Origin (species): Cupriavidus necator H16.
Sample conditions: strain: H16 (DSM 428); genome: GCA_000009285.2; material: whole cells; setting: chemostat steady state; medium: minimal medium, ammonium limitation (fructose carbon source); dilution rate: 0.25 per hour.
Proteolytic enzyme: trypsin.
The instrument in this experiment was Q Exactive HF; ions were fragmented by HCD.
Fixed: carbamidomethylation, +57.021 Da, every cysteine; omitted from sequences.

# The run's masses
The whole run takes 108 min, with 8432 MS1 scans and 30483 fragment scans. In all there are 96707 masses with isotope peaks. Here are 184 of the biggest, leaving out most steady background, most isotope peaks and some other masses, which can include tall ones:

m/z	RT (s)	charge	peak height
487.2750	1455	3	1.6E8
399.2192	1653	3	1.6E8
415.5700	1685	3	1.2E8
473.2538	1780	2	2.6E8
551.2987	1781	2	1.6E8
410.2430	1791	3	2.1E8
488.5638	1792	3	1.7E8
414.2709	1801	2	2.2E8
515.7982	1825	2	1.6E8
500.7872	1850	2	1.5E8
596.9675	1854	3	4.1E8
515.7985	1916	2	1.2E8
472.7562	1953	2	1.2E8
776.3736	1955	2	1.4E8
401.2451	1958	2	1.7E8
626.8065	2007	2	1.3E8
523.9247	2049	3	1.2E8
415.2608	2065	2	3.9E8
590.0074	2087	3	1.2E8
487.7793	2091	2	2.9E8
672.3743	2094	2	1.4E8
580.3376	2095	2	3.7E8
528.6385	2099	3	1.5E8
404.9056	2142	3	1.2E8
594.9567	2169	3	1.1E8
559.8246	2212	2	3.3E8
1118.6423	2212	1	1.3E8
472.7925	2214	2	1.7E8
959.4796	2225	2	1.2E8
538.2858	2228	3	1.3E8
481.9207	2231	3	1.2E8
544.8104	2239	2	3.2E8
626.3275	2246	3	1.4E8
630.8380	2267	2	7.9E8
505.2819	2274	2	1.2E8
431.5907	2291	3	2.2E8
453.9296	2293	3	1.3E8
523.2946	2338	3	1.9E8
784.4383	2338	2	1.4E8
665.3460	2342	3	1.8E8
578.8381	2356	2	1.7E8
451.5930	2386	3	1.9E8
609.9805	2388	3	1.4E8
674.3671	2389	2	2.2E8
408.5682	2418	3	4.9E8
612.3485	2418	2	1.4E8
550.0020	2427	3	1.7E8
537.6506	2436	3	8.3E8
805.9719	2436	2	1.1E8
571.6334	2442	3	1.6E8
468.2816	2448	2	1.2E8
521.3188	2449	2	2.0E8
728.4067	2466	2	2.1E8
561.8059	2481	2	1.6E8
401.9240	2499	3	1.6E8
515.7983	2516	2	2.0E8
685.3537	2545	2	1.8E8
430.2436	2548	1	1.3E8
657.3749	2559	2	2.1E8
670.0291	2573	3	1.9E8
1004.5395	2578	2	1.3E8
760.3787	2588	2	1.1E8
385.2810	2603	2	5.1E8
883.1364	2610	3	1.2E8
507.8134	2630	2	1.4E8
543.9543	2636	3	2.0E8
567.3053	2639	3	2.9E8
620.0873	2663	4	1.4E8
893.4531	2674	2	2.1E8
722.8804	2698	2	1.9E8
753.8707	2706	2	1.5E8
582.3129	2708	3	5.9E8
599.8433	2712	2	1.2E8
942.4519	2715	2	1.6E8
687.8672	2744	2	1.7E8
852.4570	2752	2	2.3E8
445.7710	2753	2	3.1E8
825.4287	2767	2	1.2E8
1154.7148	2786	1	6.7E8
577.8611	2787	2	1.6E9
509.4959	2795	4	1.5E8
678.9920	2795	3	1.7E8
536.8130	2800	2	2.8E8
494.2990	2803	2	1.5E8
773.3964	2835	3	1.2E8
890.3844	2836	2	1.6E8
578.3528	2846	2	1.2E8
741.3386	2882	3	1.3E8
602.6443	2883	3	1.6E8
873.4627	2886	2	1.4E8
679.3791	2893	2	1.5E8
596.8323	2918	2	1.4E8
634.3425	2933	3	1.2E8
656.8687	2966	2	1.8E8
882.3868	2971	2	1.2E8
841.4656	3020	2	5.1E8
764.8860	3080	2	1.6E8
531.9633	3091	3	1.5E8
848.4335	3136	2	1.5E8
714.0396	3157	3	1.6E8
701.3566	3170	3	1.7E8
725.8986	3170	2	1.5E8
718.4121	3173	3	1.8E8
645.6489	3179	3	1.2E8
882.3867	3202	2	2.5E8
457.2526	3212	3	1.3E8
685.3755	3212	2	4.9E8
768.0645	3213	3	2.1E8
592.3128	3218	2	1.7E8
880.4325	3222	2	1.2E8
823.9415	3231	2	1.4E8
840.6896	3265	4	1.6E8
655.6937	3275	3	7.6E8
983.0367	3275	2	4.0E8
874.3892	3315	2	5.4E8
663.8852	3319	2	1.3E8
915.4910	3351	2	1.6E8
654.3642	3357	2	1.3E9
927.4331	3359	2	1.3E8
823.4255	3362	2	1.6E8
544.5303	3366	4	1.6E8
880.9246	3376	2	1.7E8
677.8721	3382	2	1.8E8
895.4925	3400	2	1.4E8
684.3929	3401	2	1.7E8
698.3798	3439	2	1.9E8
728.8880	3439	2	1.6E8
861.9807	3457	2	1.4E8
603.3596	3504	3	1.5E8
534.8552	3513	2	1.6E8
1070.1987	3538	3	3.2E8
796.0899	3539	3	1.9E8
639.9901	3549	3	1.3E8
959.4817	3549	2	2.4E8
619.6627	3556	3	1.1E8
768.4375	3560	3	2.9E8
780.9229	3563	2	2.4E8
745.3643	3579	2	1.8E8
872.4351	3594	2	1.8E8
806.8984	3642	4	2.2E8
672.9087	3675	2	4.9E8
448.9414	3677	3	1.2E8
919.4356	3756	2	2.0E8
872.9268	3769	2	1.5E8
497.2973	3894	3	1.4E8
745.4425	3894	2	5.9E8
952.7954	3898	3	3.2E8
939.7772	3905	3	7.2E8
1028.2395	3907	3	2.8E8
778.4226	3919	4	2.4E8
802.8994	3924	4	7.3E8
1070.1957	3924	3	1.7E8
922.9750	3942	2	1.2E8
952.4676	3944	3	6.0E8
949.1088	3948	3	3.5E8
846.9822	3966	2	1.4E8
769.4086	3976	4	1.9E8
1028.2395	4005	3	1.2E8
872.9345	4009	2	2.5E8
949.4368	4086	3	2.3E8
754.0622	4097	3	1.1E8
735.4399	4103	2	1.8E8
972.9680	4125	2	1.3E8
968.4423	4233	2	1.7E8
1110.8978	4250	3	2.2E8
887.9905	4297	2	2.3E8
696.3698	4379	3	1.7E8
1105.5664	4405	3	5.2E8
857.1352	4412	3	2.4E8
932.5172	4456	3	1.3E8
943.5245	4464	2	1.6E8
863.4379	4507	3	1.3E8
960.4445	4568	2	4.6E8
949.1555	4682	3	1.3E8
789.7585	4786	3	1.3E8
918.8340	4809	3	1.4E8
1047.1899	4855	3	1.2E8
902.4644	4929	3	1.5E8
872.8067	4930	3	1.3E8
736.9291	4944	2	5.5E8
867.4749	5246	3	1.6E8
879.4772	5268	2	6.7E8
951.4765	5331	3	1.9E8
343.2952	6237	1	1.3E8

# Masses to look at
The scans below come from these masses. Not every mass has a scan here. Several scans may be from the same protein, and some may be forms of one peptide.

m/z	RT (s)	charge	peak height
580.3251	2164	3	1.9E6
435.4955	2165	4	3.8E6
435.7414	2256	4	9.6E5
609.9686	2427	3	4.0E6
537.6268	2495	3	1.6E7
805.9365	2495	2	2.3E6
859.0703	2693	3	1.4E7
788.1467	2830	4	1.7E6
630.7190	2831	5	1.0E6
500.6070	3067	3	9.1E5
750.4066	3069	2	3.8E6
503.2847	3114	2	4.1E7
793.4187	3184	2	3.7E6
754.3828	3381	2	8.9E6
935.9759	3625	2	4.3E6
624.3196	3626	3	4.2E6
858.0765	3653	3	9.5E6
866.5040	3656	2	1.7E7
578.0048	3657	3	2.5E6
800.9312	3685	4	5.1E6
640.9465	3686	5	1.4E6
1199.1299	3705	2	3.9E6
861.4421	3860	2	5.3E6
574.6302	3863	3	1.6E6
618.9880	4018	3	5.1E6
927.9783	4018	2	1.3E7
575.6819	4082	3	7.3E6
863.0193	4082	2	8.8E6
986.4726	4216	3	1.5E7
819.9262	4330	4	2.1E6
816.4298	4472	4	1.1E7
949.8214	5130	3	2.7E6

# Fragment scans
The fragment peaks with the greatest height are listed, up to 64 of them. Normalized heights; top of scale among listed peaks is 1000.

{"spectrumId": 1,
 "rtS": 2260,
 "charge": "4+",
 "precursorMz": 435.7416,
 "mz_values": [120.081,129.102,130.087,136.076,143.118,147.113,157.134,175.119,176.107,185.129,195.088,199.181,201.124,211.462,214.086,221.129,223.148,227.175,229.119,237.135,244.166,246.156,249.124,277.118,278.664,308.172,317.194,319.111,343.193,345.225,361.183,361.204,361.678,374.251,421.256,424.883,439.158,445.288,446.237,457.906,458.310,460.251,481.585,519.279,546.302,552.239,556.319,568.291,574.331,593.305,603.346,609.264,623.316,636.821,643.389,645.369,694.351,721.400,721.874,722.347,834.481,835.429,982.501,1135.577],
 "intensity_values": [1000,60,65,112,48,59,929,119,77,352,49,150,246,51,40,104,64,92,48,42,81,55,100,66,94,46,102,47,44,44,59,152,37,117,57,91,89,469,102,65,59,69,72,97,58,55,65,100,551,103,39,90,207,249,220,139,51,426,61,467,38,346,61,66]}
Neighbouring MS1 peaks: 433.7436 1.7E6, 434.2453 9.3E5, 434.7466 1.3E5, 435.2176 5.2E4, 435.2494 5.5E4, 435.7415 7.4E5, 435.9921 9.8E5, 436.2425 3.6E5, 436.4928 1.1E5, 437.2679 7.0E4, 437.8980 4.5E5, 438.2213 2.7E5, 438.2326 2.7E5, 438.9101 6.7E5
Assignment: ALLAVHGN(deam)EIFEAARK
Probability correct: 0.95
Also possible: none in contention
Interpreted peaks:
120.081: imm. F
157.134: a2
574.331: y5
445.288: y4
721.400: y6
185.129: b2
636.821: y11²⁺
361.204: y6²⁺
199.181: int(LL-CO)
374.251: y3
249.124: int(FE-CO)
568.291: y10²⁺
519.279: y14³⁺
278.664: y5-H2O²⁺
227.175: int(LL)
424.883: y11³⁺
439.158: int(HGN(deam)E)
481.585: y13³⁺
1135.577: y10
277.118: int(FE)
130.087: y1-NH3
457.906: y12³⁺
556.319: y5-H2O
223.148: y4²⁺
721.874: y13²⁺
129.102: y1-H2O
147.113: y1
421.256: int(LAVH)
195.088: int(HG)
308.172: int(AVH)
237.135: int(VH)
834.481: y7

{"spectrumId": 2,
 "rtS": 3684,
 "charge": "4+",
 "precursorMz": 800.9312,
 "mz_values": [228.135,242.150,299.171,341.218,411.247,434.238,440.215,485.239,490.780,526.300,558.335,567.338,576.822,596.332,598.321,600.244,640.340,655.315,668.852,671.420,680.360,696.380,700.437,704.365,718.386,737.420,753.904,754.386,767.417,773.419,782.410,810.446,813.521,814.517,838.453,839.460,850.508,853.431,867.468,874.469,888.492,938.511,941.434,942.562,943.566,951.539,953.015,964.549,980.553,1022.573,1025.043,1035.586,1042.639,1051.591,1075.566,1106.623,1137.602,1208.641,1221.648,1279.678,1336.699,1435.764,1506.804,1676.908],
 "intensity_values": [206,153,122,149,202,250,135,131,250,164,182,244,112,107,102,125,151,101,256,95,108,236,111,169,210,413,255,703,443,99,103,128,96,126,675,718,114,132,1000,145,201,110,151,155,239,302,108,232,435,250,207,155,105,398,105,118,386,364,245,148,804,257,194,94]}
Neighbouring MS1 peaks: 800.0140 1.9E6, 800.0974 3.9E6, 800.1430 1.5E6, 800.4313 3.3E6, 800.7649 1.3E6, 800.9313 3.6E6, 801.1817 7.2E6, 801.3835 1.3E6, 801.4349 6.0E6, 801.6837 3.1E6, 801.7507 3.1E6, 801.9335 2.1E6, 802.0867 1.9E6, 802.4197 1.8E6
Assignment: TNRPDAVILATGSEVGLAVGAADALAAEGVHVR
Probability correct: 0.99
Also possible: none in contention
Interpreted peaks:
867.468: b8
1336.699: y14
839.460: y8 isotope
754.386: b7
838.453: y8
767.417: y7
980.553: b9
1051.591: b10
1137.602: y11
1208.641: y12
951.539: y9
1435.764: y15
668.852: y14²⁺
753.904: y16²⁺
490.780: b9²⁺
1022.573: y10
434.238: b8²⁺
567.338: y5
696.380: y6
718.386: y15²⁺
1025.043: y22²⁺
228.135: int(AVG)
411.247: y3
888.492: y19²⁺
1506.804: y16
704.365: b14-H2O²⁺
526.300: b10²⁺
242.150: int(GLA)
640.340: y13²⁺
341.218: int(VGLA)
1279.678: y13
874.469: b18-H2O²⁺
810.446: y17²⁺
299.171: int(AVGA)
576.822: b11²⁺
953.015: y20²⁺
596.332: b12-H2O²⁺
1075.566: y23²⁺
782.410: b16-H2O²⁺
655.315: b6
1676.908: y18
Likely co-fragmented peptide: GEANLLVCPNIDAANISYNLLK (3+, m/z 801.42): b5 485.239, b6 598.321, y6 737.420, y7 850.508, y8 964.549, y9 1035.586, y10 1106.623, y11 1221.648

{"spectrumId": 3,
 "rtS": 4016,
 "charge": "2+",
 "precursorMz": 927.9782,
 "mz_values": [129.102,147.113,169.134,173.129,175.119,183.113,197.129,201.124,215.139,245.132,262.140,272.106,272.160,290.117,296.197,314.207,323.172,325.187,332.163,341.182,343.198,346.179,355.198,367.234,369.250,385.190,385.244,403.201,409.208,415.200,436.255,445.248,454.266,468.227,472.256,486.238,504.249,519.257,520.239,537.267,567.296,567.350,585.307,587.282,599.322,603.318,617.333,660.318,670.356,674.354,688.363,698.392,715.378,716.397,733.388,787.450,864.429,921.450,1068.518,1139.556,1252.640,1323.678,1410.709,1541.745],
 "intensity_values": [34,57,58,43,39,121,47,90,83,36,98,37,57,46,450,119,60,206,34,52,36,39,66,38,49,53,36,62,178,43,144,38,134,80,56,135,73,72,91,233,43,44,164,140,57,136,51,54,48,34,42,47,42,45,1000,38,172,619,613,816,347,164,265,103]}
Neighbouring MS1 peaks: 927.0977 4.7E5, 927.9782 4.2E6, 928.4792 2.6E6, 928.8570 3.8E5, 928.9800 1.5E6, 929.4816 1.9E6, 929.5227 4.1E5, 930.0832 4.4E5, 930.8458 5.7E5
Assignment: VTLMSAIAFGMPVQFDK
Probability correct: 0.99
Also possible: none in contention
Interpreted peaks:
733.388: y6
1139.556: y10
921.450: y8
1068.518: y9
296.197: b3-H2O
1252.640: y11
1410.709: y13
537.267: y4
325.187: int(PVQ)
409.208: y3
864.429: y7
1323.678: y12
585.307: b6-H2O
587.282: int(PVQFD)
603.318: b6
183.113: b2-H2O
314.207: b3
1541.745: y14
262.140: y2
520.239: y4-NH3
201.124: b2
215.139: int(TL)
519.257: y4-H2O
403.201: int(LMSA)
169.134: int(PV-CO)
147.113: y1
272.160: int(SAI)
472.256: int(PVQF)
385.190: int(GMPV)
197.129: int(PV)
698.392: b7-H2O
290.117: int(MSA)
716.397: b7
173.129: a2
715.378: y6-H2O
346.179: int(TLM)
445.248: b4
272.106: int(MSA-H2O)
343.198: int(SAIA)
245.132: int(LM)
332.163: int(LMS)
129.102: y1-H2O

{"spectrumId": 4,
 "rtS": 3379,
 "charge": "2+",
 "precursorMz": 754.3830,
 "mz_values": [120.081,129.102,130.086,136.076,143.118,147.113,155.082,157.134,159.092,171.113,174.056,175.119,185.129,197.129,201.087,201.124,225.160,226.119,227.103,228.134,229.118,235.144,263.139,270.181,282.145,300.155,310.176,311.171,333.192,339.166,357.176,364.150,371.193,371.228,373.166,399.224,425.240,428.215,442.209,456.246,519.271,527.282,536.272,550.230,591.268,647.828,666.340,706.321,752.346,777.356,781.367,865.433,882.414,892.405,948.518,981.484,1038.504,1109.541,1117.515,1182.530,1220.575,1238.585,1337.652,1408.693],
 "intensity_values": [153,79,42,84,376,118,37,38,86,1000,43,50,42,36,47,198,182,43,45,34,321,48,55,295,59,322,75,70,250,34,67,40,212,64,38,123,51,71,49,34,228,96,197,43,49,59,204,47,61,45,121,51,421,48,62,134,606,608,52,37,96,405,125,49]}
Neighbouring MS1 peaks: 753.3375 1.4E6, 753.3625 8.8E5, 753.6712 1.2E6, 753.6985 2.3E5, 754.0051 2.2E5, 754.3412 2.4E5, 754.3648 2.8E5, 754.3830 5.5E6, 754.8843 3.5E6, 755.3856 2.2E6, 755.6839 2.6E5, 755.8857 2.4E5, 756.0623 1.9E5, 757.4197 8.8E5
Assignment: VAVEAGVTDFWWK
Probability correct: 0.99
Also possible: none in contention
Interpreted peaks:
171.113: b2
1109.541: y9
1038.504: y8
882.414: y6
1238.585: y10
143.118: a2
300.155: int(AVE)
229.118: int(VE)
270.181: b3
333.192: y2
519.271: y3
371.193: int(AVEA)
666.340: y4
201.124: int(VT)
120.081: imm. F
981.484: y7
1337.652: y11
399.224: b4
781.367: y5
147.113: y1
527.282: b6
1220.575: y10-H2O
159.092: imm. W
129.102: y1-H2O
357.176: int(VEAG)
371.228: a4
282.145: int(AVE-H2O)
1408.693: y12
201.087: int(EA)
550.230: int(TDFW)
130.086: y1-NH3
364.150: int(TDF)
373.166: int(WW)
228.134: int(AGV)

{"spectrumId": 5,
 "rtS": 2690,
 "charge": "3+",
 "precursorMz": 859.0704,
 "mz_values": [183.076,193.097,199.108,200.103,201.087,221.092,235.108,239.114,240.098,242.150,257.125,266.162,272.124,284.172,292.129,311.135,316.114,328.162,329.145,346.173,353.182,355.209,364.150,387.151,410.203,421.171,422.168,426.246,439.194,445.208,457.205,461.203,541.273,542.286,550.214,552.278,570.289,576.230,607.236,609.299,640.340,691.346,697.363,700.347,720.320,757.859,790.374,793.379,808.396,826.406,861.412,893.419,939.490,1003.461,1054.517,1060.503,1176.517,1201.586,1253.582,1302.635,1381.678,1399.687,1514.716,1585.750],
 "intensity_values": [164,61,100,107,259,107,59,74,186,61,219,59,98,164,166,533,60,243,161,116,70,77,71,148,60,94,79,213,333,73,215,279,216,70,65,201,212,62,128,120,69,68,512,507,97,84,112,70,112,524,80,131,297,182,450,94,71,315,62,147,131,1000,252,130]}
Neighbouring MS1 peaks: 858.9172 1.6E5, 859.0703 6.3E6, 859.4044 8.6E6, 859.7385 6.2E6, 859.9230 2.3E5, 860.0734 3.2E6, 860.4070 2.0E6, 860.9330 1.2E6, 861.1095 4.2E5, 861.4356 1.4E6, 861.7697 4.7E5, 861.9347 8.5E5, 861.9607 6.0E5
Assignment: EAQQLGYAEADPTFDIEGVDAAHK
Probability correct: 0.99
Also possible: none in contention
Interpreted peaks:
1399.687: y13
311.135: b3-H2O
826.406: y8
697.363: y7
700.347: y13²⁺
1054.517: y10
439.194: b4-H2O
1201.586: y11
939.490: y9
461.203: int(DPTF)
201.087: b2
1514.716: y14
328.162: int(AQQ)
257.125: int(QQ)
541.273: y5
457.205: b4
426.246: y4
570.289: b5
552.278: b5-H2O
1003.461: y19²⁺
292.129: int(GYA)
183.076: b2-H2O
284.172: y2
329.145: b3
387.151: int(AEAD)
1302.635: y12
893.419: y17²⁺
1381.678: y13-H2O
1585.750: y15
609.299: b6-H2O
790.374: b7
808.396: y8-H2O
200.103: int(AQ)
221.092: int(GY)
199.108: int(PT)
272.124: int(AEA)
421.171: int(GYAE)
757.859: y14²⁺
861.412: b8
355.209: y3
364.150: int(YAE)
1176.517: b11
793.379: y15²⁺
640.340: y6
691.346: y13-H2O²⁺
193.097: int(GY-CO)
242.150: int(QL)
316.114: int(EAD)
235.108: int(YA)
266.162: y2-H2O

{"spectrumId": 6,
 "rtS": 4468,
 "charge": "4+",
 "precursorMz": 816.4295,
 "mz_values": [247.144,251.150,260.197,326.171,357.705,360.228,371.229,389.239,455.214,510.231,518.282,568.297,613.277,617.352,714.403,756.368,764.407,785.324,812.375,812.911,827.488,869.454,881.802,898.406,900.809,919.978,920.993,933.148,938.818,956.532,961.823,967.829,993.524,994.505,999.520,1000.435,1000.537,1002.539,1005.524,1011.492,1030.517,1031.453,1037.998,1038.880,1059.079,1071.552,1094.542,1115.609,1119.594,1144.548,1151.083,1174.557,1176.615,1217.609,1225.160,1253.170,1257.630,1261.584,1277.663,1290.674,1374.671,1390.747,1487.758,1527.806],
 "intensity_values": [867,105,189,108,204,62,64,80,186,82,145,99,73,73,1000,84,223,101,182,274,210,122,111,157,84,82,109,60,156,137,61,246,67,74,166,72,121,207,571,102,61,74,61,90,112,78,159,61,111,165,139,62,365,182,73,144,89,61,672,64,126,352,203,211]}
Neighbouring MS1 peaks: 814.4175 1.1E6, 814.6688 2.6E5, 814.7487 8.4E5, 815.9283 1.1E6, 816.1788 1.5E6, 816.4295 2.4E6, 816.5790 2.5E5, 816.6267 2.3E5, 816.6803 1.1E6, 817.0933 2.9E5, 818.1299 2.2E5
Assignment: FVLSN(deam)GHGSMLIYSLLHLTGYELPVEELK at M+2
Probability correct: 0.90
Also possible: none in contention
Interpreted peaks:
714.403: y6
247.144: b2
1277.663: y11
1005.524: y27³⁺
1176.615: y10
1390.747: y12
967.829: y26³⁺
764.407: y13²⁺
1527.806: y13
827.488: y7
1002.539: y17²⁺
357.705: y6²⁺
260.197: y2
455.214: int(PVEE)
1217.609: b22²⁺
1144.548: b11
938.818: y25³⁺
518.282: y4
1253.170: y22²⁺
956.532: y8
1059.079: y18²⁺
1119.594: y9
326.171: int(PVE)
251.150: int(LH)
568.297: int(PVEEL)
1257.630: b12
756.368: b7
389.239: y3
1071.552: b20²⁺
1031.453: b10
617.352: y5
993.524: y17-H2O²⁺
371.229: y3-H2O
360.228: b3

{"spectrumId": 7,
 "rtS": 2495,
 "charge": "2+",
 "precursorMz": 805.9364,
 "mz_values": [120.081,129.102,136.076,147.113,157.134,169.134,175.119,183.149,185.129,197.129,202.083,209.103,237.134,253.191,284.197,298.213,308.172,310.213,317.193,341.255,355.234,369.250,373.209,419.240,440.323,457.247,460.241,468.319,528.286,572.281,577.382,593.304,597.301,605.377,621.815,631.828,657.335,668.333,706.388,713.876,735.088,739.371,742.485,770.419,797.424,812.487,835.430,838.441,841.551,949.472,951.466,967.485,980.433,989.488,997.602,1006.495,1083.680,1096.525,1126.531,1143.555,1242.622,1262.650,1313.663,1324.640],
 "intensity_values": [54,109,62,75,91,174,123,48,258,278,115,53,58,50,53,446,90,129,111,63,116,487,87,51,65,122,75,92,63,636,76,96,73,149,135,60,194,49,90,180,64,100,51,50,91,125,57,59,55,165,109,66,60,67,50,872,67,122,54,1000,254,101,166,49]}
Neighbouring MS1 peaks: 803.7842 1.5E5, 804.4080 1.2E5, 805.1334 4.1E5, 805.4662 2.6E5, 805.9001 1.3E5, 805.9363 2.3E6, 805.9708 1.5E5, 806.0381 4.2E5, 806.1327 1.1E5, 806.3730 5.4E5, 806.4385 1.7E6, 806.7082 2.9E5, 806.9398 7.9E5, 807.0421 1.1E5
Compared with scan 1, this peptide measures about 129.08 Da lighter. Shared peaks include scan 1's b2. Shifted by that mass, divided by the ion's charge: that scan's y10 to 1006.495 (y9 here), y11²⁺ to 572.281 (y10²⁺ here), y13²⁺ to 657.335 (y12²⁺ here).
Assignment: ALLAVHGNEIFEAAR
Probability correct: 0.99
Also possible: none in contention
Interpreted peaks:
1143.555: y10
1006.495: y9
572.281: y10²⁺
369.250: b4
298.213: b3
185.129: b2
1242.622: y11
657.335: y12²⁺
713.876: y13²⁺
1313.663: y12
949.472: y8
605.377: b6
621.815: y11²⁺
175.119: y1
317.193: y3
593.304: y5
468.319: b5
157.134: a2
797.424: p-NH3²⁺
706.388: y6
308.172: int(AVH)
577.382: a6
440.323: a5
341.255: a4
237.134: int(VH)
835.430: y7
120.081: imm. F
1126.531: y10-NH3
284.197: int(LAV)
770.419: y14²⁺

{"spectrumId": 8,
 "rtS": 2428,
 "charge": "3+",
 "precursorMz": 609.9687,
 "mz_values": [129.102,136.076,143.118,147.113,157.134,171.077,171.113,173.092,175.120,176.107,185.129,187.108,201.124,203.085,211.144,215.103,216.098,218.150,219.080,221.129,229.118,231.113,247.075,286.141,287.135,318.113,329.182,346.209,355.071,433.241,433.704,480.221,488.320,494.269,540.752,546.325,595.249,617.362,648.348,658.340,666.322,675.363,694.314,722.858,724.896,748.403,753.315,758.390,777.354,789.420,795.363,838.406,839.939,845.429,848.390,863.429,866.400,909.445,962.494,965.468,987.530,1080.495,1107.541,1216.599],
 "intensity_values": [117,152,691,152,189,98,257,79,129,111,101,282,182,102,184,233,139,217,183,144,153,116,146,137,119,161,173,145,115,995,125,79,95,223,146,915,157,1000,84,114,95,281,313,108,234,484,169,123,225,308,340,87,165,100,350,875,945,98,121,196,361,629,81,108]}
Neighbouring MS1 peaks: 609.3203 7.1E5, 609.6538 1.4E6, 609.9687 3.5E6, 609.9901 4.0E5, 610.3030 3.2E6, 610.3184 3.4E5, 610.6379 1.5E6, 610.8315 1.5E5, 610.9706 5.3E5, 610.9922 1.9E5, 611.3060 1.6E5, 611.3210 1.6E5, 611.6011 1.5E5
Assignment: GIDGHDVTAVDMAISQAK
Probability correct: 0.99
Also possible: none in contention
Interpreted peaks:
617.362: y6
433.241: y4
866.400: b9
546.325: y5
863.429: y8
143.118: a2
1080.495: b11
748.403: y7
848.390: b9-H2O
795.363: b8
694.314: b7
187.108: int(DV-CO)
171.113: b2
215.103: int(DV)
777.354: b8-H2O
218.150: y2
965.468: b10
157.134: int(AI-CO)
219.080: int(DM-CO)
201.124: y2-NH3
329.182: y3-NH3
318.113: int(DMA)
595.249: b6
229.118: int(ID)
147.113: y1
247.075: int(DM)
540.752: b11²⁺
346.209: y3
216.098: int(SQ)
286.141: b3
433.704: b9²⁺
962.494: y9
287.135: int(SQA)
129.102: y1-H2O
203.085: int(MA)
185.129: int(AI)
666.322: a7
838.406: a9
173.092: int(TA)
480.221: b5

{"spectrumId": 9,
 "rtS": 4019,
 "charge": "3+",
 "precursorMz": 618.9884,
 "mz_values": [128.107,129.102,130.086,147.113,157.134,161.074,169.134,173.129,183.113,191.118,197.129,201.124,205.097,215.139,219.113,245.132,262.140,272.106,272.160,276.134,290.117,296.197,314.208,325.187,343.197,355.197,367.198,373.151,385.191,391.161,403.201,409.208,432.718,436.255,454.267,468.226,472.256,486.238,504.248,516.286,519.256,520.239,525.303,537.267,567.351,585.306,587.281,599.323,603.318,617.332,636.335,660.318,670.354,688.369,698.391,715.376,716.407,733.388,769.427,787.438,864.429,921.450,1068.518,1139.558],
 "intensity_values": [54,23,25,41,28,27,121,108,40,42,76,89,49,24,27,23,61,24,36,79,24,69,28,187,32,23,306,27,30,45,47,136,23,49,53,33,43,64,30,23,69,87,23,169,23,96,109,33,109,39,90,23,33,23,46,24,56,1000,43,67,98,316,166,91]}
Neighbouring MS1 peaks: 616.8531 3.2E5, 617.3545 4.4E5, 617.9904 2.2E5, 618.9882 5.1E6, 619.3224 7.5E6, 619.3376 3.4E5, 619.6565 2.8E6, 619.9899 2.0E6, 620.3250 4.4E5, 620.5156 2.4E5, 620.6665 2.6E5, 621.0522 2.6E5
The same neutral mass as scan 3, in a different charge state and at about the same time. Shared peaks include scan 3's y2, y3, y4, y6, y7, y8, y9 and y10.
Assignment: VTLMSAIAFGMPVQFDK
Probability correct: 0.99
Also possible: none in contention
Interpreted peaks:
733.388: y6
921.450: y8
367.198: y6²⁺
325.187: int(PVQ)
537.267: y4
1068.518: y9
409.208: y3
169.134: int(PV-CO)
587.281: int(PVQFD)
603.318: b6
173.129: a2
864.429: y7
585.306: b6-H2O
1139.558: y10
636.335: y5
201.124: b2
520.239: y4-NH3
276.134: int(QF)
197.129: int(PV)
296.197: b3-H2O
519.256: y4-H2O
787.438: b8
262.140: y2
716.407: b7
205.097: int(FG)
403.201: int(LMSA)
698.391: b7-H2O
391.161: int(QFD)
769.427: b8-H2O
472.256: int(PVQF)
191.118: int(AF-CO)
147.113: y1
183.113: b2-H2O
272.160: int(SAI)
343.197: int(SAIA)
385.191: int(GMPV)
314.208: b3
219.113: int(AF)
130.086: y1-NH3
215.139: int(TL)
290.117: int(MSA)
715.376: y6-H2O
272.106: int(MSA-H2O)
245.132: int(LM)
129.102: y1-H2O
432.718: y7²⁺

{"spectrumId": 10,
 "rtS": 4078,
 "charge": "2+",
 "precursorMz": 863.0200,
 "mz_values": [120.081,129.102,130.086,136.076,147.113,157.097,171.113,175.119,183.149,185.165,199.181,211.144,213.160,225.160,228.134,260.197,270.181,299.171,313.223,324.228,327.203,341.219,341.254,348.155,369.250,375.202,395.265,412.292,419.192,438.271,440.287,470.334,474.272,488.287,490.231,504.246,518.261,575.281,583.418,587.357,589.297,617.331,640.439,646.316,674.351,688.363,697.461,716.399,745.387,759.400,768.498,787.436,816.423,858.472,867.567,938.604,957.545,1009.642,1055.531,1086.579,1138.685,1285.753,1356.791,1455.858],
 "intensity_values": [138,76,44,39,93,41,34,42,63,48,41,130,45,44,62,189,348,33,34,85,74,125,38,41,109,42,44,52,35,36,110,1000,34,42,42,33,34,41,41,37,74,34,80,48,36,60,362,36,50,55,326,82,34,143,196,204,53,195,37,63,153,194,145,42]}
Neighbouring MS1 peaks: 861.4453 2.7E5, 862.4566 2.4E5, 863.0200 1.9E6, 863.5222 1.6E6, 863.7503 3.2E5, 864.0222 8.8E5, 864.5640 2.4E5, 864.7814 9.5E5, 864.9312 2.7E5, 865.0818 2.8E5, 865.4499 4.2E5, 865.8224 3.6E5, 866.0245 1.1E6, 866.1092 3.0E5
Assignment: GVIVAFEAAVAGGIPIIK
Probability correct: 0.99
Also possible: none in contention
Interpreted peaks:
470.334: y4
697.461: y7
270.181: b3
768.498: y8
938.604: y10
867.567: y9
1009.642: y11
1285.753: y13
260.197: y2
1138.685: y12
1356.791: y14
858.472: b9
120.081: imm. F
211.144: int(IP)
440.287: b5
369.250: b4
147.113: y1
324.228: int(IPI)
787.436: b8
640.439: y6
129.102: a2
183.149: int(IP-CO)
228.134: int(VAG)
957.545: b10
412.292: a5
185.165: int(VI-CO)
213.160: int(VI)
130.086: y1-NH3
1455.858: y15
157.097: b2
348.155: int(AFE)
583.418: y5
341.254: a4
587.357: b6
716.399: b7
419.192: int(AFEA)
171.113: int(VA)
299.171: int(AVAG)

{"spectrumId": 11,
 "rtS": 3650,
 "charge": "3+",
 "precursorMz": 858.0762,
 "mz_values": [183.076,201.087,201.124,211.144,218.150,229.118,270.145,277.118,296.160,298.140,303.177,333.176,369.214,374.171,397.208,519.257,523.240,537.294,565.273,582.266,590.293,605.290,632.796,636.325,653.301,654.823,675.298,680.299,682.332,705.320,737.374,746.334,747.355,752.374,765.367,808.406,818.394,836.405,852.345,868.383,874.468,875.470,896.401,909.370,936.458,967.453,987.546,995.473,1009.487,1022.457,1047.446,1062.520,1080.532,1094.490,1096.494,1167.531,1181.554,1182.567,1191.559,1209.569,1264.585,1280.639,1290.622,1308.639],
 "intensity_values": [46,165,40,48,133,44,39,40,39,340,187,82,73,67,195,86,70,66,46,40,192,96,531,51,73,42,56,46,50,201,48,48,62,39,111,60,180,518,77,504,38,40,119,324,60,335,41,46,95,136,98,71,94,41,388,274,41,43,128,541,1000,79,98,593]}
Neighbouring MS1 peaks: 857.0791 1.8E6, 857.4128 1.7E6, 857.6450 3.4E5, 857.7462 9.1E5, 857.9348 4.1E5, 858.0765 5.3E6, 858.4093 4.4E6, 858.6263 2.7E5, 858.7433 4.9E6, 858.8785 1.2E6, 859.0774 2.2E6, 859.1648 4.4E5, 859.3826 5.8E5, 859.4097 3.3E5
Assignment: EALGWAHAPFEVPAEVYDAWDAK
Probability correct: 0.99
Also possible: none in contention
Interpreted peaks:
1264.585: y11
1308.639: b12
1209.569: b11
632.796: y11²⁺
836.405: b8
868.383: y7
1096.494: y9
298.140: int(PAE)
967.453: y8
1167.531: y10
705.320: y6
397.208: int(EVPA)
590.293: y5
818.394: b8-H2O
201.087: b2
218.150: y2
1191.559: b11-H2O
765.367: b7
1290.622: b12-H2O
605.290: b11²⁺
1080.532: b10
519.257: y4
333.176: y3
1280.639: a12
1062.520: b10-H2O
374.171: int(PFE)
747.355: b7-H2O
808.406: a8
675.298: int(PAEVYD)
682.332: y12²⁺
737.374: a7
183.076: b2-H2O
229.118: int(EV)
654.823: b12²⁺
277.118: int(FE)
201.124: y2-NH3
296.160: b3-H2O

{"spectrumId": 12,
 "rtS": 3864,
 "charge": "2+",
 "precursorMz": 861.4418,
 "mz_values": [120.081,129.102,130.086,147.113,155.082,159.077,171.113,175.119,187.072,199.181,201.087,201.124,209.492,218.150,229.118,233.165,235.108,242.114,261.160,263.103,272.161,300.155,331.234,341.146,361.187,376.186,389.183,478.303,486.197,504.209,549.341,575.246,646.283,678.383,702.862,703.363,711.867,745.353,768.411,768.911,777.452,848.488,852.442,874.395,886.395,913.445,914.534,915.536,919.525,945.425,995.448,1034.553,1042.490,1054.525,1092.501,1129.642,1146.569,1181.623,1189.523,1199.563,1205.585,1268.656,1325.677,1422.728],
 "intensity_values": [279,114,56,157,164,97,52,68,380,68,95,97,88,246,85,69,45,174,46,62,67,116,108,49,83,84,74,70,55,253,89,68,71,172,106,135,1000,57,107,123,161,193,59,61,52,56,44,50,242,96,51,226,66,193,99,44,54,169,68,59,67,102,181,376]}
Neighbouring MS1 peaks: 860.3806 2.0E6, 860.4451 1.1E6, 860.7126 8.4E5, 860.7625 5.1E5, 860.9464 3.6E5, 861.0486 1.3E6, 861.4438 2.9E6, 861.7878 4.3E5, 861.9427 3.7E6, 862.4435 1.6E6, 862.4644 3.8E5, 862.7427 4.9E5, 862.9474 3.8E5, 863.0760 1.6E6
Assignment: GELPGSFDAAVEAFIAK
Probability correct: 0.99
Also possible: none in contention
Interpreted peaks:
711.867: y14²⁺
187.072: b2
1422.728: y14
120.081: imm. F
504.209: int(PGSFD)
218.150: y2
919.525: y9
1034.553: y10
848.488: y8
1325.677: y13
242.114: int(PGS)
678.383: y6
1181.623: y11
155.082: int(PG)
777.452: y7
147.113: y1
703.363: y14-H2O²⁺ isotope
768.911: y15²⁺ isotope
300.155: b3
129.102: y1-H2O
331.234: y3
768.411: y15²⁺
702.862: y14-H2O²⁺
1268.656: y12
201.124: y2-NH3
159.077: a2
945.425: b10
201.087: int(EA)
549.341: y5
229.118: int(VE)
389.183: int(PGSF)
478.303: y4
233.165: int(FI-CO)
575.246: int(PGSFDA)
272.161: a3
263.103: int(FD)
874.395: b9
852.442: p-H2O²⁺
130.086: y1-NH3
171.113: int(AV)
261.160: int(FI)
235.108: int(SF)

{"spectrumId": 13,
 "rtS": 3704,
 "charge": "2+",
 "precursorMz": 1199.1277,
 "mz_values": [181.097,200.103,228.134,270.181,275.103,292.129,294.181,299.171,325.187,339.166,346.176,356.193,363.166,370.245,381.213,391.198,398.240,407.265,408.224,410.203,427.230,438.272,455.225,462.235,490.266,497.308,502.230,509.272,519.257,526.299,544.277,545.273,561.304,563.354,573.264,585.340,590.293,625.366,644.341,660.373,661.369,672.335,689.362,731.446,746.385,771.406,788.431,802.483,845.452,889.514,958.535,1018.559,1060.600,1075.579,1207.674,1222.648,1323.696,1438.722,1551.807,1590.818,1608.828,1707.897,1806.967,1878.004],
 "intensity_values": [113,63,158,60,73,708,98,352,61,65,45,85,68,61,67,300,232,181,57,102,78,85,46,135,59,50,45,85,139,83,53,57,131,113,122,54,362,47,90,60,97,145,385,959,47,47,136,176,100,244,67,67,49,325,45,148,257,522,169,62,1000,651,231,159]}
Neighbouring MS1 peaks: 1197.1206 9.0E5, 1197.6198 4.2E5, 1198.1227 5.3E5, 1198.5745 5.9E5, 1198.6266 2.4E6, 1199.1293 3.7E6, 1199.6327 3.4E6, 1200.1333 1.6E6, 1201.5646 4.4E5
Assignment: YQVQAVVGIDTFGESAPAGVLFK at M+1
Probability correct: 0.99
Also possible: none in contention
Interpreted peaks:
1608.828: y16
731.446: y7
292.129: b2
1707.897: y17
1438.722: y14
689.362: b6
590.293: b5
299.171: int(VQA)
1075.579: y11
391.198: b3
1323.696: y13
889.514: y9
398.240: int(VQAV)
1806.967: y18
407.265: y3
802.483: y8
1551.807: y15
1878.004: y19
228.134: int(QV)
1222.648: y12
672.335: b6-NH3
519.257: b4
788.431: b7
573.264: b5-NH3
563.354: y5
845.452: b8
294.181: y2
661.369: a6
356.193: int(QVQ)
438.272: int(PAGVL)
427.230: int(QVQA)
275.103: b2-NH3
958.535: b9
1018.559: y10
200.103: int(QA)
1590.818: y16-H2O
325.187: int(PAGV)
270.181: int(AVV)
585.340: int(PAGVLF)
771.406: b7-NH3
502.230: b4-NH3

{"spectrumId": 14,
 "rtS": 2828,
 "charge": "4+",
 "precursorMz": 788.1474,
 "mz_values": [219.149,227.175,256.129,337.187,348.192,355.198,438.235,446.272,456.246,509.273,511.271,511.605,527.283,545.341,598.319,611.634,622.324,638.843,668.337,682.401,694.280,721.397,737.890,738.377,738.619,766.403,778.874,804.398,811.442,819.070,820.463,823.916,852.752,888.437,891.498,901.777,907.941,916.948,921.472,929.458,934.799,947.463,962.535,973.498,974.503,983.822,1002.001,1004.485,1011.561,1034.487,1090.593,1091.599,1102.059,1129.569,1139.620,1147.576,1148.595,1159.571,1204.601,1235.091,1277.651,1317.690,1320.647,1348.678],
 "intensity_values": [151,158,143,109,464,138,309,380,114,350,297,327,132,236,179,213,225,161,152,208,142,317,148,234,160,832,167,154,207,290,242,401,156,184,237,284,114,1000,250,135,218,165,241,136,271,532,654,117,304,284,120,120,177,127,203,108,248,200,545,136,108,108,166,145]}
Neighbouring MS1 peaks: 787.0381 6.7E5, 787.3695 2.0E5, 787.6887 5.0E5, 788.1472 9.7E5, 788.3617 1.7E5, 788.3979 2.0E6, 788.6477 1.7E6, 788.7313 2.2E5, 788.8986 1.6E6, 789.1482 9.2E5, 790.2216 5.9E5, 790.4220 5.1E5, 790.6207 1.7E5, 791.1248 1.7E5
Assignment: SLFVFTHDSIGLGEDGPTHQSIEHVASLR
Probability correct: 0.99
Also possible: none in contention
Interpreted peaks:
916.948: y17²⁺
766.403: y14²⁺
1002.001: y19²⁺
1204.601: b11
983.822: y27³⁺
348.192: b3
823.916: y15²⁺
446.272: y4
511.605: y14³⁺ isotope
1011.561: y9
511.271: y14³⁺
819.070: y23³⁺
901.777: y25³⁺
1034.487: b9
545.341: y5
934.799: y26³⁺
611.634: y17³⁺
682.401: y6
811.442: y7
1139.620: y10
1159.571: y22²⁺
888.437: y16²⁺
1102.059: y21²⁺
947.463: b8
638.843: y11²⁺
852.752: y24³⁺
668.337: y19³⁺
737.890: y13²⁺
256.129: int(GPT)
973.498: y18²⁺
929.458: b8-H2O
1129.569: b10-H2O
907.941: y17-H2O²⁺
1317.690: b12
1147.576: b10

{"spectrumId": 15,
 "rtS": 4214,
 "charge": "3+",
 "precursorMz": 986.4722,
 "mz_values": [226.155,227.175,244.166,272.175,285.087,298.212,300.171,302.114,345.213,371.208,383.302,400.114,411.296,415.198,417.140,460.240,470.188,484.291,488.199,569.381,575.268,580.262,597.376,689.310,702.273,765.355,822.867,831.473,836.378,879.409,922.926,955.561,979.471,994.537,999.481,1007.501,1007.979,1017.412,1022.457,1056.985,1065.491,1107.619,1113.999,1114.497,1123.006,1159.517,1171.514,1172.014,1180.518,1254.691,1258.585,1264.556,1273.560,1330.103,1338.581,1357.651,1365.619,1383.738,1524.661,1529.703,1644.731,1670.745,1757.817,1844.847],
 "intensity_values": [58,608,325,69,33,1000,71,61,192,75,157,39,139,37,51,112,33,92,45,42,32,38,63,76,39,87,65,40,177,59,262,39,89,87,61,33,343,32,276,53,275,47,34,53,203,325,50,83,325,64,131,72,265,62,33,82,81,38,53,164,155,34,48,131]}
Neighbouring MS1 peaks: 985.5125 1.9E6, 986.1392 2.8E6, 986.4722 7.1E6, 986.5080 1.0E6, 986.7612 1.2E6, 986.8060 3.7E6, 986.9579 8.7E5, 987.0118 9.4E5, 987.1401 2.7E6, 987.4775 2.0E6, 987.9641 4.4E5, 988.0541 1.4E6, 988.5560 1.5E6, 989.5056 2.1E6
Assignment: LIALWDDN(deam)GISIDGDVVHWFNDDTPK at M+1
Probability correct: 0.90
Also possible: none in contention
Interpreted peaks:
298.212: b3
227.175: b2
1007.979: y18²⁺
1159.517: y9
1180.518: y21²⁺
244.166: y2
1022.457: y8
1065.491: y19²⁺
1273.560: y22²⁺
922.926: y16²⁺
1123.006: y20²⁺
345.213: y3
836.378: y7
1529.703: y13
383.302: a4
1644.731: y14
411.296: b4
1258.585: y10
1844.847: y16
460.240: y4
484.291: int(IALW)
979.471: y17²⁺
765.355: y13²⁺
1172.014: y21-NH3²⁺
1357.651: y11
1365.619: y24²⁺
689.310: y6
371.208: int(ALW)
1264.556: y22-H2O²⁺
300.171: int(LW)
272.175: int(LW-CO)
822.867: y14²⁺
597.376: b5
1330.103: y23²⁺
302.114: int(WD)
999.481: b9
879.409: y15²⁺
226.155: y2-H2O
1114.497: y20-NH3²⁺
1056.985: y19-NH3²⁺
417.140: int(WDD)
1171.514: y21-H2O²⁺
1757.817: y15
569.381: a5
580.262: y9²⁺
415.198: int(LWD)
1113.999: y20-H2O²⁺
575.268: y5

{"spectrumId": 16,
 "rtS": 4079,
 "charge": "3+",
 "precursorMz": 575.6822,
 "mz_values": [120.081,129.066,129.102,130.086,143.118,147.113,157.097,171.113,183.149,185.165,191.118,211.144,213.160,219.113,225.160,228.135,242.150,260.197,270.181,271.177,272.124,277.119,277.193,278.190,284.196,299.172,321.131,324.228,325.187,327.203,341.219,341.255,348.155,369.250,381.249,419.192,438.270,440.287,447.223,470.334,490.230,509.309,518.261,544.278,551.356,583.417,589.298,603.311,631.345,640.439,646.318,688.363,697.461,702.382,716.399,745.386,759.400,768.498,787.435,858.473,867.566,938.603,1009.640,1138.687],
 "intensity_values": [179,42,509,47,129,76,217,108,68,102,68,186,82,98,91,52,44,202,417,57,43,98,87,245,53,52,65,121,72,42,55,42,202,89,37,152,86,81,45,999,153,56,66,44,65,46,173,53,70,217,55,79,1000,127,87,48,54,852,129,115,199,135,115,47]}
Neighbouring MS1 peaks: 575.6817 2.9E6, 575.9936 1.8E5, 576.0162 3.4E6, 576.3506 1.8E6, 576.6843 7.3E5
Same neutral mass as scan 10, at another charge and at about the same time. Shared peaks include that scan's y5, y6, y7, y8, y9, y10, y11 and y12.
Assignment: GVIVAFEAAVAGGIPIIK
Probability correct: 0.99
Also possible: none in contention
Interpreted peaks:
697.461: y7
470.334: y4
768.498: y8
129.102: a2
270.181: b3
640.439: y6
157.097: b2
348.155: int(AFE)
260.197: y2
867.566: y9
211.144: int(IP)
120.081: imm. F
419.192: int(AFEA)
938.603: y10
787.435: b8
143.118: int(VA-CO)
324.228: int(IPI)
858.473: b9
1009.640: y11
171.113: int(VA)
185.165: int(VI-CO)
219.113: int(AF)
277.119: int(FE)
369.250: b4
716.399: b7
213.160: int(VI)
440.287: b5
147.113: y1
325.187: int(GGIP)
191.118: int(AF-CO)
183.149: int(IP-CO)
284.196: int(IVA)
228.135: int(VAG)
299.172: int(AVAG)
1138.687: y12
130.086: y1-NH3
583.417: y5
447.223: int(VAFE)
242.150: int(AAV)
272.124: int(EAA)
129.066: int(AG)
341.255: a4
381.249: int(GIPI)

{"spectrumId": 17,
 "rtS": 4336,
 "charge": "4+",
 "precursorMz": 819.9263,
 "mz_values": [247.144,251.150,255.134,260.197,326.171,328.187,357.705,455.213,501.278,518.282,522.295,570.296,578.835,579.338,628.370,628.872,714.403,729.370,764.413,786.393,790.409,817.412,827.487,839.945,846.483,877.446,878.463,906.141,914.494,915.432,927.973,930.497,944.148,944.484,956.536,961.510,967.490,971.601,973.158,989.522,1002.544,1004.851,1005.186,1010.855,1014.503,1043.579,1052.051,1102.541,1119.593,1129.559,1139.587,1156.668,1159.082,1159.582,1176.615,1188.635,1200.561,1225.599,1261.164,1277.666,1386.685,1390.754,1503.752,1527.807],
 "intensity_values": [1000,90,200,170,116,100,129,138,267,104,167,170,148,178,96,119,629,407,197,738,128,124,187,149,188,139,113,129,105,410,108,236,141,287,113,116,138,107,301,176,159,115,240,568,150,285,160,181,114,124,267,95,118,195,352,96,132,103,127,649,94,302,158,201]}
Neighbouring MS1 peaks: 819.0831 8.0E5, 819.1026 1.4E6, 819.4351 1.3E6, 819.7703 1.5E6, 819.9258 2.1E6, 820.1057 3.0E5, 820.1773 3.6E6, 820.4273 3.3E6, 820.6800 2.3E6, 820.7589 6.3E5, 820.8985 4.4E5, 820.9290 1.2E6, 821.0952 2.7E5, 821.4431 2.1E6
Assignment: FVLSN(deam)GHGSM(ox)LIYSLLHLTGYELPVEELK
Probability correct: 0.90
Also possible: none in contention
Interpreted peaks:
247.144: b2
1277.666: y11
714.403: y6
1010.855: y27³⁺
1176.615: y10
1390.754: y12
973.158: y26³⁺
944.484: y25³⁺ isotope
1527.807: y13
764.413: y13²⁺
1159.582: y10-NH3
827.487: y7
260.197: y2
1002.544: y17²⁺
944.148: y25³⁺
455.213: int(PVEE)
357.705: y6²⁺
1261.164: y22²⁺
817.412: b22³⁺
326.171: int(PVE)
1119.593: y9
956.536: y8
518.282: y4
1225.599: b22²⁺
251.150: int(LH)

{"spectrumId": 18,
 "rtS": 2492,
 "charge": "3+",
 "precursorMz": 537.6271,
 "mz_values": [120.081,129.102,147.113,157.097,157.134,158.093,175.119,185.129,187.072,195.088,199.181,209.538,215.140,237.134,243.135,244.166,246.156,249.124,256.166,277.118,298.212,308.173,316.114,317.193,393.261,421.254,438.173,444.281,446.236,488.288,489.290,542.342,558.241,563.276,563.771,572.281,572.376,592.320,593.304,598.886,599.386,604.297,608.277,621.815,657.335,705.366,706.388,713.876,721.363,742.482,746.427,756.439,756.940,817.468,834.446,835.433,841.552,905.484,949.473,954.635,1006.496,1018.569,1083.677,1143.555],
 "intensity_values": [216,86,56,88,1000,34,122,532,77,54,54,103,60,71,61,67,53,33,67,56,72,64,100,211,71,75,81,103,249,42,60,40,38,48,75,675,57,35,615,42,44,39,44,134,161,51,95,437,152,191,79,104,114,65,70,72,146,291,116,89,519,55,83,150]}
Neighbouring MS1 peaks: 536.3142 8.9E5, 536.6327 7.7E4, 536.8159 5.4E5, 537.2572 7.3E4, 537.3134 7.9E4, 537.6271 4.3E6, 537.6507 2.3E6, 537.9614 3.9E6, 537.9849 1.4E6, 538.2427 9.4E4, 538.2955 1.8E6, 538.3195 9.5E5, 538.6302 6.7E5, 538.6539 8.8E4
The same neutral mass as scan 7, in a different charge state and at about the same time. Shared peaks include scan 7's y7, y8, y9, y10, y10²⁺, y11²⁺, y12²⁺ and y13²⁺.
Assignment: ALLAVHGNEIFEAAR
Probability correct: 0.99
Also possible: none in contention
Interpreted peaks:
157.134: a2
572.281: y10²⁺
593.304: y5
185.129: b2
1006.496: y9
713.876: y13²⁺
905.484: b9
446.236: y4
120.081: imm. F
317.193: y3
657.335: y12²⁺
1143.555: y10
621.815: y11²⁺
175.119: y1
949.473: y8
706.388: y6
438.173: int(HGNE)
563.771: y10-NH3²⁺
421.254: int(LAVH)
298.212: b3
835.433: y7
237.134: int(VH)
308.173: int(AVH)
243.135: int(EI)
215.140: int(EI-CO)
277.118: int(FE)
1018.569: b10
195.088: int(HG)
246.156: y2
705.366: y13-NH3²⁺
563.276: y10-H2O²⁺
158.093: y1-NH3
249.124: int(FE-CO)
Likely co-fragmented peptide: VGEEIEIVGIKPTVK (3+, m/z 537.65): y1 147.113, b2 157.097, y4 444.281, y5 572.376, y7 742.482, y8 841.552, y9 954.635, y10 1083.677

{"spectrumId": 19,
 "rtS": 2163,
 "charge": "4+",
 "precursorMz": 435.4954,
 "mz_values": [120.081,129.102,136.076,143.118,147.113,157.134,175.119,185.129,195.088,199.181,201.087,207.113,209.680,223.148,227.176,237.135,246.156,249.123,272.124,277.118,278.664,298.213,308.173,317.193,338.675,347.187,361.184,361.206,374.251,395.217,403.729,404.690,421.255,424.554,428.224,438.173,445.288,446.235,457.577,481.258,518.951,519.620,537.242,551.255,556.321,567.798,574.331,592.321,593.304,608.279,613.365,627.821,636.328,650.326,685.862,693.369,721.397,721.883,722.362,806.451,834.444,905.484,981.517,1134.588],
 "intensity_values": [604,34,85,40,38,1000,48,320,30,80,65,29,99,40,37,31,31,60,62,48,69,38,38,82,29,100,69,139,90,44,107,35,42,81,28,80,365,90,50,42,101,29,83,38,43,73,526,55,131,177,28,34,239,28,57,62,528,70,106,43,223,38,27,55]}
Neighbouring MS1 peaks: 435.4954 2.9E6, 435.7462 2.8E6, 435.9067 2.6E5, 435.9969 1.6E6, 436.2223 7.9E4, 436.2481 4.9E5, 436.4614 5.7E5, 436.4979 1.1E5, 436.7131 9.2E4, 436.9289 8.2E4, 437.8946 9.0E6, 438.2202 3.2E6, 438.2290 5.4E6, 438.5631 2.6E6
Relative to scan 1, this peptide measures about 0.98 Da lighter. Shared peaks include that scan's b2, y1, y3, y4, y4²⁺, y5, y6 and y6²⁺. Moved by the same mass, divided by the ion's charge: scan 1's y10 to 1134.588, y10²⁺ to 567.798, y11²⁺ to 636.328, y11³⁺ to 424.554, y12³⁺ to 457.577.
Assignment: ALLAVHGNEIFEAARK
Probability correct: 0.99
Also possible: none in contention
Interpreted peaks:
157.134: a2
120.081: imm. F
721.397: y6
574.331: y5
445.288: y4
185.129: b2
636.328: y11²⁺
361.206: y6²⁺
518.951: y14³⁺
374.251: y3
424.554: y11³⁺
438.173: int(HGNE)
199.181: int(LL-CO)
567.798: y10²⁺
278.664: y5-H2O²⁺
201.087: int(EA)
272.124: int(EAA)
249.123: int(FE-CO)
685.862: y12²⁺
1134.588: y10
457.577: y12³⁺
277.118: int(FE)
556.321: y5-H2O
481.258: y13³⁺
421.255: int(LAVH)
223.148: y4²⁺
298.213: b3
905.484: b9
147.113: y1
308.173: int(AVH)
227.176: int(LL)
627.821: y11-NH3²⁺
129.102: y1-H2O
237.135: int(VH)
195.088: int(HG)
428.224: int(EAAR)

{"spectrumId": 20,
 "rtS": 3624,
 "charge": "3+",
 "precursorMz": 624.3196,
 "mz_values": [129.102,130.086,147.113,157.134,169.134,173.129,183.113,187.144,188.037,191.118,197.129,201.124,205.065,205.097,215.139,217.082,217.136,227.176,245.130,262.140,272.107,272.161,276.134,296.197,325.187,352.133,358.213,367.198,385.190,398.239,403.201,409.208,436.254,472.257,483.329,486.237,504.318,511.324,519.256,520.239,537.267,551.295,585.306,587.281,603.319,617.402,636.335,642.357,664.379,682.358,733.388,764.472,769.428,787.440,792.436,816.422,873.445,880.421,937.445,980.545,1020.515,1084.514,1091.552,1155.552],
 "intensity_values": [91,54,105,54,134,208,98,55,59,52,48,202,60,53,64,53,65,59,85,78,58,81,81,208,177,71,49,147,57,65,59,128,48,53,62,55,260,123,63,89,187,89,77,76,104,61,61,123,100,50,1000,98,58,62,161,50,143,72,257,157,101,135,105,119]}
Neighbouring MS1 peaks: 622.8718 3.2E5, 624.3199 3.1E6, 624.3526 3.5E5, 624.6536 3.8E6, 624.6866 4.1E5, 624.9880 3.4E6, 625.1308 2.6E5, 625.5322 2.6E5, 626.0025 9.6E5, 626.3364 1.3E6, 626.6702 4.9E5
Compared with scan 9, this peptide measures about 15.99 Da heavier. The peaks in common include scan 9's b8, y1, y2, y3, y4, y5, y6 and y6²⁺. Shifted by that mass: that scan's y7 to 880.421, y8 to 937.445, y9 to 1084.514, y10 to 1155.552.
Assignment: VTLMSAIAFGM(ox)PVQFDK
Probability correct: 0.99
Also possible: none in contention
Interpreted peaks:
733.388: y6
937.445: y8
296.197: b3-H2O
173.129: a2
201.124: b2
537.267: y4
325.187: int(PVQ)
367.198: y6²⁺
873.445: y8-CH4SO
1084.514: y9
169.134: int(PV-CO)
409.208: y3
1155.552: y10
147.113: y1
1091.552: y10-CH4SO
603.319: b6
1020.515: y9-CH4SO
183.113: b2-H2O
129.102: y1-H2O
520.239: y4-NH3
245.130: int(LM)
276.134: int(QF)
272.161: int(SAI)
262.140: y2
585.306: b6-H2O
587.281: int(PVQFD)
880.421: y7
352.133: int(FGM(ox))
217.136: int(LM-CO)
215.139: int(TL)
519.256: y4-H2O
787.440: b8
636.335: y5
205.065: int(GM(ox))
403.201: int(LMSA)
769.428: b8-H2O
187.144: int(TL-CO)
130.086: y1-NH3
205.097: int(FG)
472.257: int(PVQF)
816.422: y7-CH4SO
197.129: int(PV)

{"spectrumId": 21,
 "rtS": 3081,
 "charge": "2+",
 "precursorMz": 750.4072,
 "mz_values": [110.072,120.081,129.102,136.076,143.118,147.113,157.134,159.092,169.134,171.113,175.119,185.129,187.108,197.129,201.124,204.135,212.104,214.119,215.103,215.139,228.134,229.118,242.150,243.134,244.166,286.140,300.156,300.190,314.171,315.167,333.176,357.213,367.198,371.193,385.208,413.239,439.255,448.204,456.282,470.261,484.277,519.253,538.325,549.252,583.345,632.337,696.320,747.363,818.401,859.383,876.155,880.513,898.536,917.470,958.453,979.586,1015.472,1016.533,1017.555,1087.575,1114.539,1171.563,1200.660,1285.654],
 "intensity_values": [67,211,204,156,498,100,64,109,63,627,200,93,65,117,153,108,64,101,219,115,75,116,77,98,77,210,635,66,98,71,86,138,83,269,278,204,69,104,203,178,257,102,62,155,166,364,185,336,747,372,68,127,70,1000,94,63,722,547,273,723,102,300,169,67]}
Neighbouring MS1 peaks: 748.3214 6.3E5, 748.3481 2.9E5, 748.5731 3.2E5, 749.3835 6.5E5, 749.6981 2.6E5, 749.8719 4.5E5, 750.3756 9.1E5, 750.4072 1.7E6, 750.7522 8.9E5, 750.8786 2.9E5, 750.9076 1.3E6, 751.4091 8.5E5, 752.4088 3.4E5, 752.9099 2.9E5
Assignment: GIEIAVVADLNTER
Probability correct: 0.99
Also possible: none in contention
Interpreted peaks:
917.470: y8
818.401: y7
1087.575: y10
300.156: b3
171.113: b2
1016.533: y9
143.118: a2
632.337: y5
747.363: y6
385.208: int(VVAD)
484.277: b5
286.140: int(VAD)
413.239: b4
456.282: a5
175.119: y1
1200.660: y11
583.345: b6
201.124: int(DL-CO)
229.118: int(DL)
215.139: int(IE-CO)
519.253: y4
243.134: int(IE)
314.171: int(EIA)
185.129: int(IA)
228.134: int(LN)
157.134: int(IA-CO)

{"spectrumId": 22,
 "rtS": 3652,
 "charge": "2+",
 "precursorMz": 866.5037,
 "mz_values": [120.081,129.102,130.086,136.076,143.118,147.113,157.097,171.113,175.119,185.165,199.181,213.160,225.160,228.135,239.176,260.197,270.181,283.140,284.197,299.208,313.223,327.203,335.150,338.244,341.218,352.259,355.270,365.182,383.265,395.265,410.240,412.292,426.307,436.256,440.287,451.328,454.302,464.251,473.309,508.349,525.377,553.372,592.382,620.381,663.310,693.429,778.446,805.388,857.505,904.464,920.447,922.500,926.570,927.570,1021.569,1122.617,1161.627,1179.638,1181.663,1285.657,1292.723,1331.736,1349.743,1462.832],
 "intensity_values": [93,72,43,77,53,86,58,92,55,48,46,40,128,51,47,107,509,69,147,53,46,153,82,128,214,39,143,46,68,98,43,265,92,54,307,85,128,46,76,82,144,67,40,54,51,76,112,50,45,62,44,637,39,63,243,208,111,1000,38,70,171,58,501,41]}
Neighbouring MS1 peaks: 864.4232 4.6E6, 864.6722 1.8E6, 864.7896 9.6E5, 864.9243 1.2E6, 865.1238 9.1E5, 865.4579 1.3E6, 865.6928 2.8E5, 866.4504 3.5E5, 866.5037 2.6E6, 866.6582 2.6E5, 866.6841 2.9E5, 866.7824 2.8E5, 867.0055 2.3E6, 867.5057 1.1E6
Assignment: VGLLGIGTVGSGTFNVLK
Probability correct: 0.99
Also possible: none in contention
Interpreted peaks:
1179.638: y12
922.500: y9
270.181: b3
1349.743: y14
440.287: b5
412.292: a5
1021.569: y10
341.218: int(GLLG)
1122.617: y11
1292.723: y13
327.203: int(NVL)
284.197: int(GLL)
525.377: a6
355.270: a4
778.446: y7
1161.627: y12-H2O
260.197: y2
120.081: imm. F
171.113: int(GL)
147.113: y1
693.429: b8-H2O
473.309: y4
129.102: a2
383.265: b4
553.372: b6
157.097: b2
1331.736: y14-H2O
620.381: y5
143.118: int(GL-CO)
228.135: int(GIG)
185.165: int(VL-CO)
857.505: p-H2O²⁺
130.086: y1-NH3
1462.832: y15
592.382: b7-H2O
213.160: int(VL)

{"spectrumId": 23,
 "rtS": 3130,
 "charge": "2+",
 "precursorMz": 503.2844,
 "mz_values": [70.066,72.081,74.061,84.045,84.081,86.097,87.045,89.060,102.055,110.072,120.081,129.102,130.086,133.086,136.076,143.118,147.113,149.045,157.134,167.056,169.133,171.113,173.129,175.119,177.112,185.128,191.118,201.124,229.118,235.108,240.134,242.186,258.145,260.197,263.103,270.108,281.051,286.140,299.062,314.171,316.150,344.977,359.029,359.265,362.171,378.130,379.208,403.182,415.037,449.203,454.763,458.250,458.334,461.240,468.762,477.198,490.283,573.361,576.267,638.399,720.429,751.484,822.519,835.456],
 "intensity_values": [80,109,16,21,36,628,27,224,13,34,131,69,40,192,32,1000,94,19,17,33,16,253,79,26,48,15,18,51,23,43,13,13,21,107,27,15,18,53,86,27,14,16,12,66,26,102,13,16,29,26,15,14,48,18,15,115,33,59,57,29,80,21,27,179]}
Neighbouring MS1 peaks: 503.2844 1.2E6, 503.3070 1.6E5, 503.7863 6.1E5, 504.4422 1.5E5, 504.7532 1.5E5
Assignment: GLDFDVVLK
Probability correct: 0.99
Also possible: none in contention
Interpreted peaks:
143.118: a2
86.097: imm. L/I
171.113: b2
835.456: y7
120.081: imm. F
477.198: int(DFDV)
72.081: imm. V
260.197: y2
378.130: int(DFD)
147.113: y1
720.429: y6
129.102: y1-H2O
359.265: y3
573.361: y5
286.140: b3
201.124: int(LD-CO)
458.334: y4
235.108: int(DF-CO)
130.086: y1-NH3
84.081: imm. K-NH3
314.171: int(DVV)
263.103: int(DF)
362.171: int(FDV)
229.118: int(LD)
258.145: a3
461.240: int(FDVV)
242.186: y2-H2O

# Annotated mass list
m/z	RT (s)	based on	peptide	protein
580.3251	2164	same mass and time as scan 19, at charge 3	ALLAVHGNEIFEAARK	thrA
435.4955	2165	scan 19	ALLAVHGNEIFEAARK	thrA
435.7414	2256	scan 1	ALLAVHGN(deam)EIFEAARK	thrA
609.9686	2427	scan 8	GIDGHDVTAVDMAISQAK	tktA
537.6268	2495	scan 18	ALLAVHGNEIFEAAR	thrA
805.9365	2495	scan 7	ALLAVHGNEIFEAAR	thrA
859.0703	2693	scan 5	EAQQLGYAEADPTFDIEGVDAAHK	thrA
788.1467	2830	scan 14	SLFVFTHDSIGLGEDGPTHQSIEHVASLR	tktA
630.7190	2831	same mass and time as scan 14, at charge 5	SLFVFTHDSIGLGEDGPTHQSIEHVASLR	tktA
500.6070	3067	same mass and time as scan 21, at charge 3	GIEIAVVADLNTER	thrA
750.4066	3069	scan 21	GIEIAVVADLNTER	thrA
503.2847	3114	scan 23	GLDFDVVLK	thrA
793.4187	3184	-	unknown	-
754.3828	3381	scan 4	VAVEAGVTDFWWK	tktA
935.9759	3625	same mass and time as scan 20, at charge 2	VTLMSAIAFGM(ox)PVQFDK	thrA
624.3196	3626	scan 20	VTLMSAIAFGM(ox)PVQFDK	thrA
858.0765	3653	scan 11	EALGWAHAPFEVPAEVYDAWDAK	tktA
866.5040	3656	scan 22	VGLLGIGTVGSGTFNVLK	thrA
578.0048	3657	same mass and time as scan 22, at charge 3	VGLLGIGTVGSGTFNVLK	thrA
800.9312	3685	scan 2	TNRPDAVILATGSEVGLAVGAADALAAEGVHVR	tktA
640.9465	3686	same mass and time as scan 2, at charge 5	TNRPDAVILATGSEVGLAVGAADALAAEGVHVR	tktA
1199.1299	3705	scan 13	YQVQAVVGIDTFGESAPAGVLFK at M+1	tktA
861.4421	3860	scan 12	GELPGSFDAAVEAFIAK	tktA
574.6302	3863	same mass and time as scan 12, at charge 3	GELPGSFDAAVEAFIAK	tktA
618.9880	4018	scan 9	VTLMSAIAFGMPVQFDK	thrA
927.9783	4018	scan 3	VTLMSAIAFGMPVQFDK	thrA
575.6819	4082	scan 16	GVIVAFEAAVAGGIPIIK	thrA
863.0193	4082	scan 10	GVIVAFEAAVAGGIPIIK	thrA
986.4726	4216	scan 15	LIALWDDN(deam)GISIDGDVVHWFNDDTPK at M+1	tktA
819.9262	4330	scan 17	FVLSN(deam)GHGSM(ox)LIYSLLHLTGYELPVEELK	tktA
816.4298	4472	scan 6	FVLSN(deam)GHGSMLIYSLLHLTGYELPVEELK at M+2	tktA
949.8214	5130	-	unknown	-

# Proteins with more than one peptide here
- Scans 1, 3, 5, 7, 9, 10, 16, 18, 19, 20, 21, 22 and 23: 8 peptides of Homoserine dehydrogenase (thrA, Q0K9F8). These scans cover residues 6-23, 36-49, 106-121, 123-140 and 173-222 of its 436 residues.
- Scans 2, 4, 6, 8, 11, 12, 13, 14, 15 and 17: 9 peptides of Transketolase (tktA, Q0K6Z9). These scans cover residues 73-101, 191-216, 228-245, 287-309, 343-359, 467-495, 563-595 and 624-659 of its 677 residues.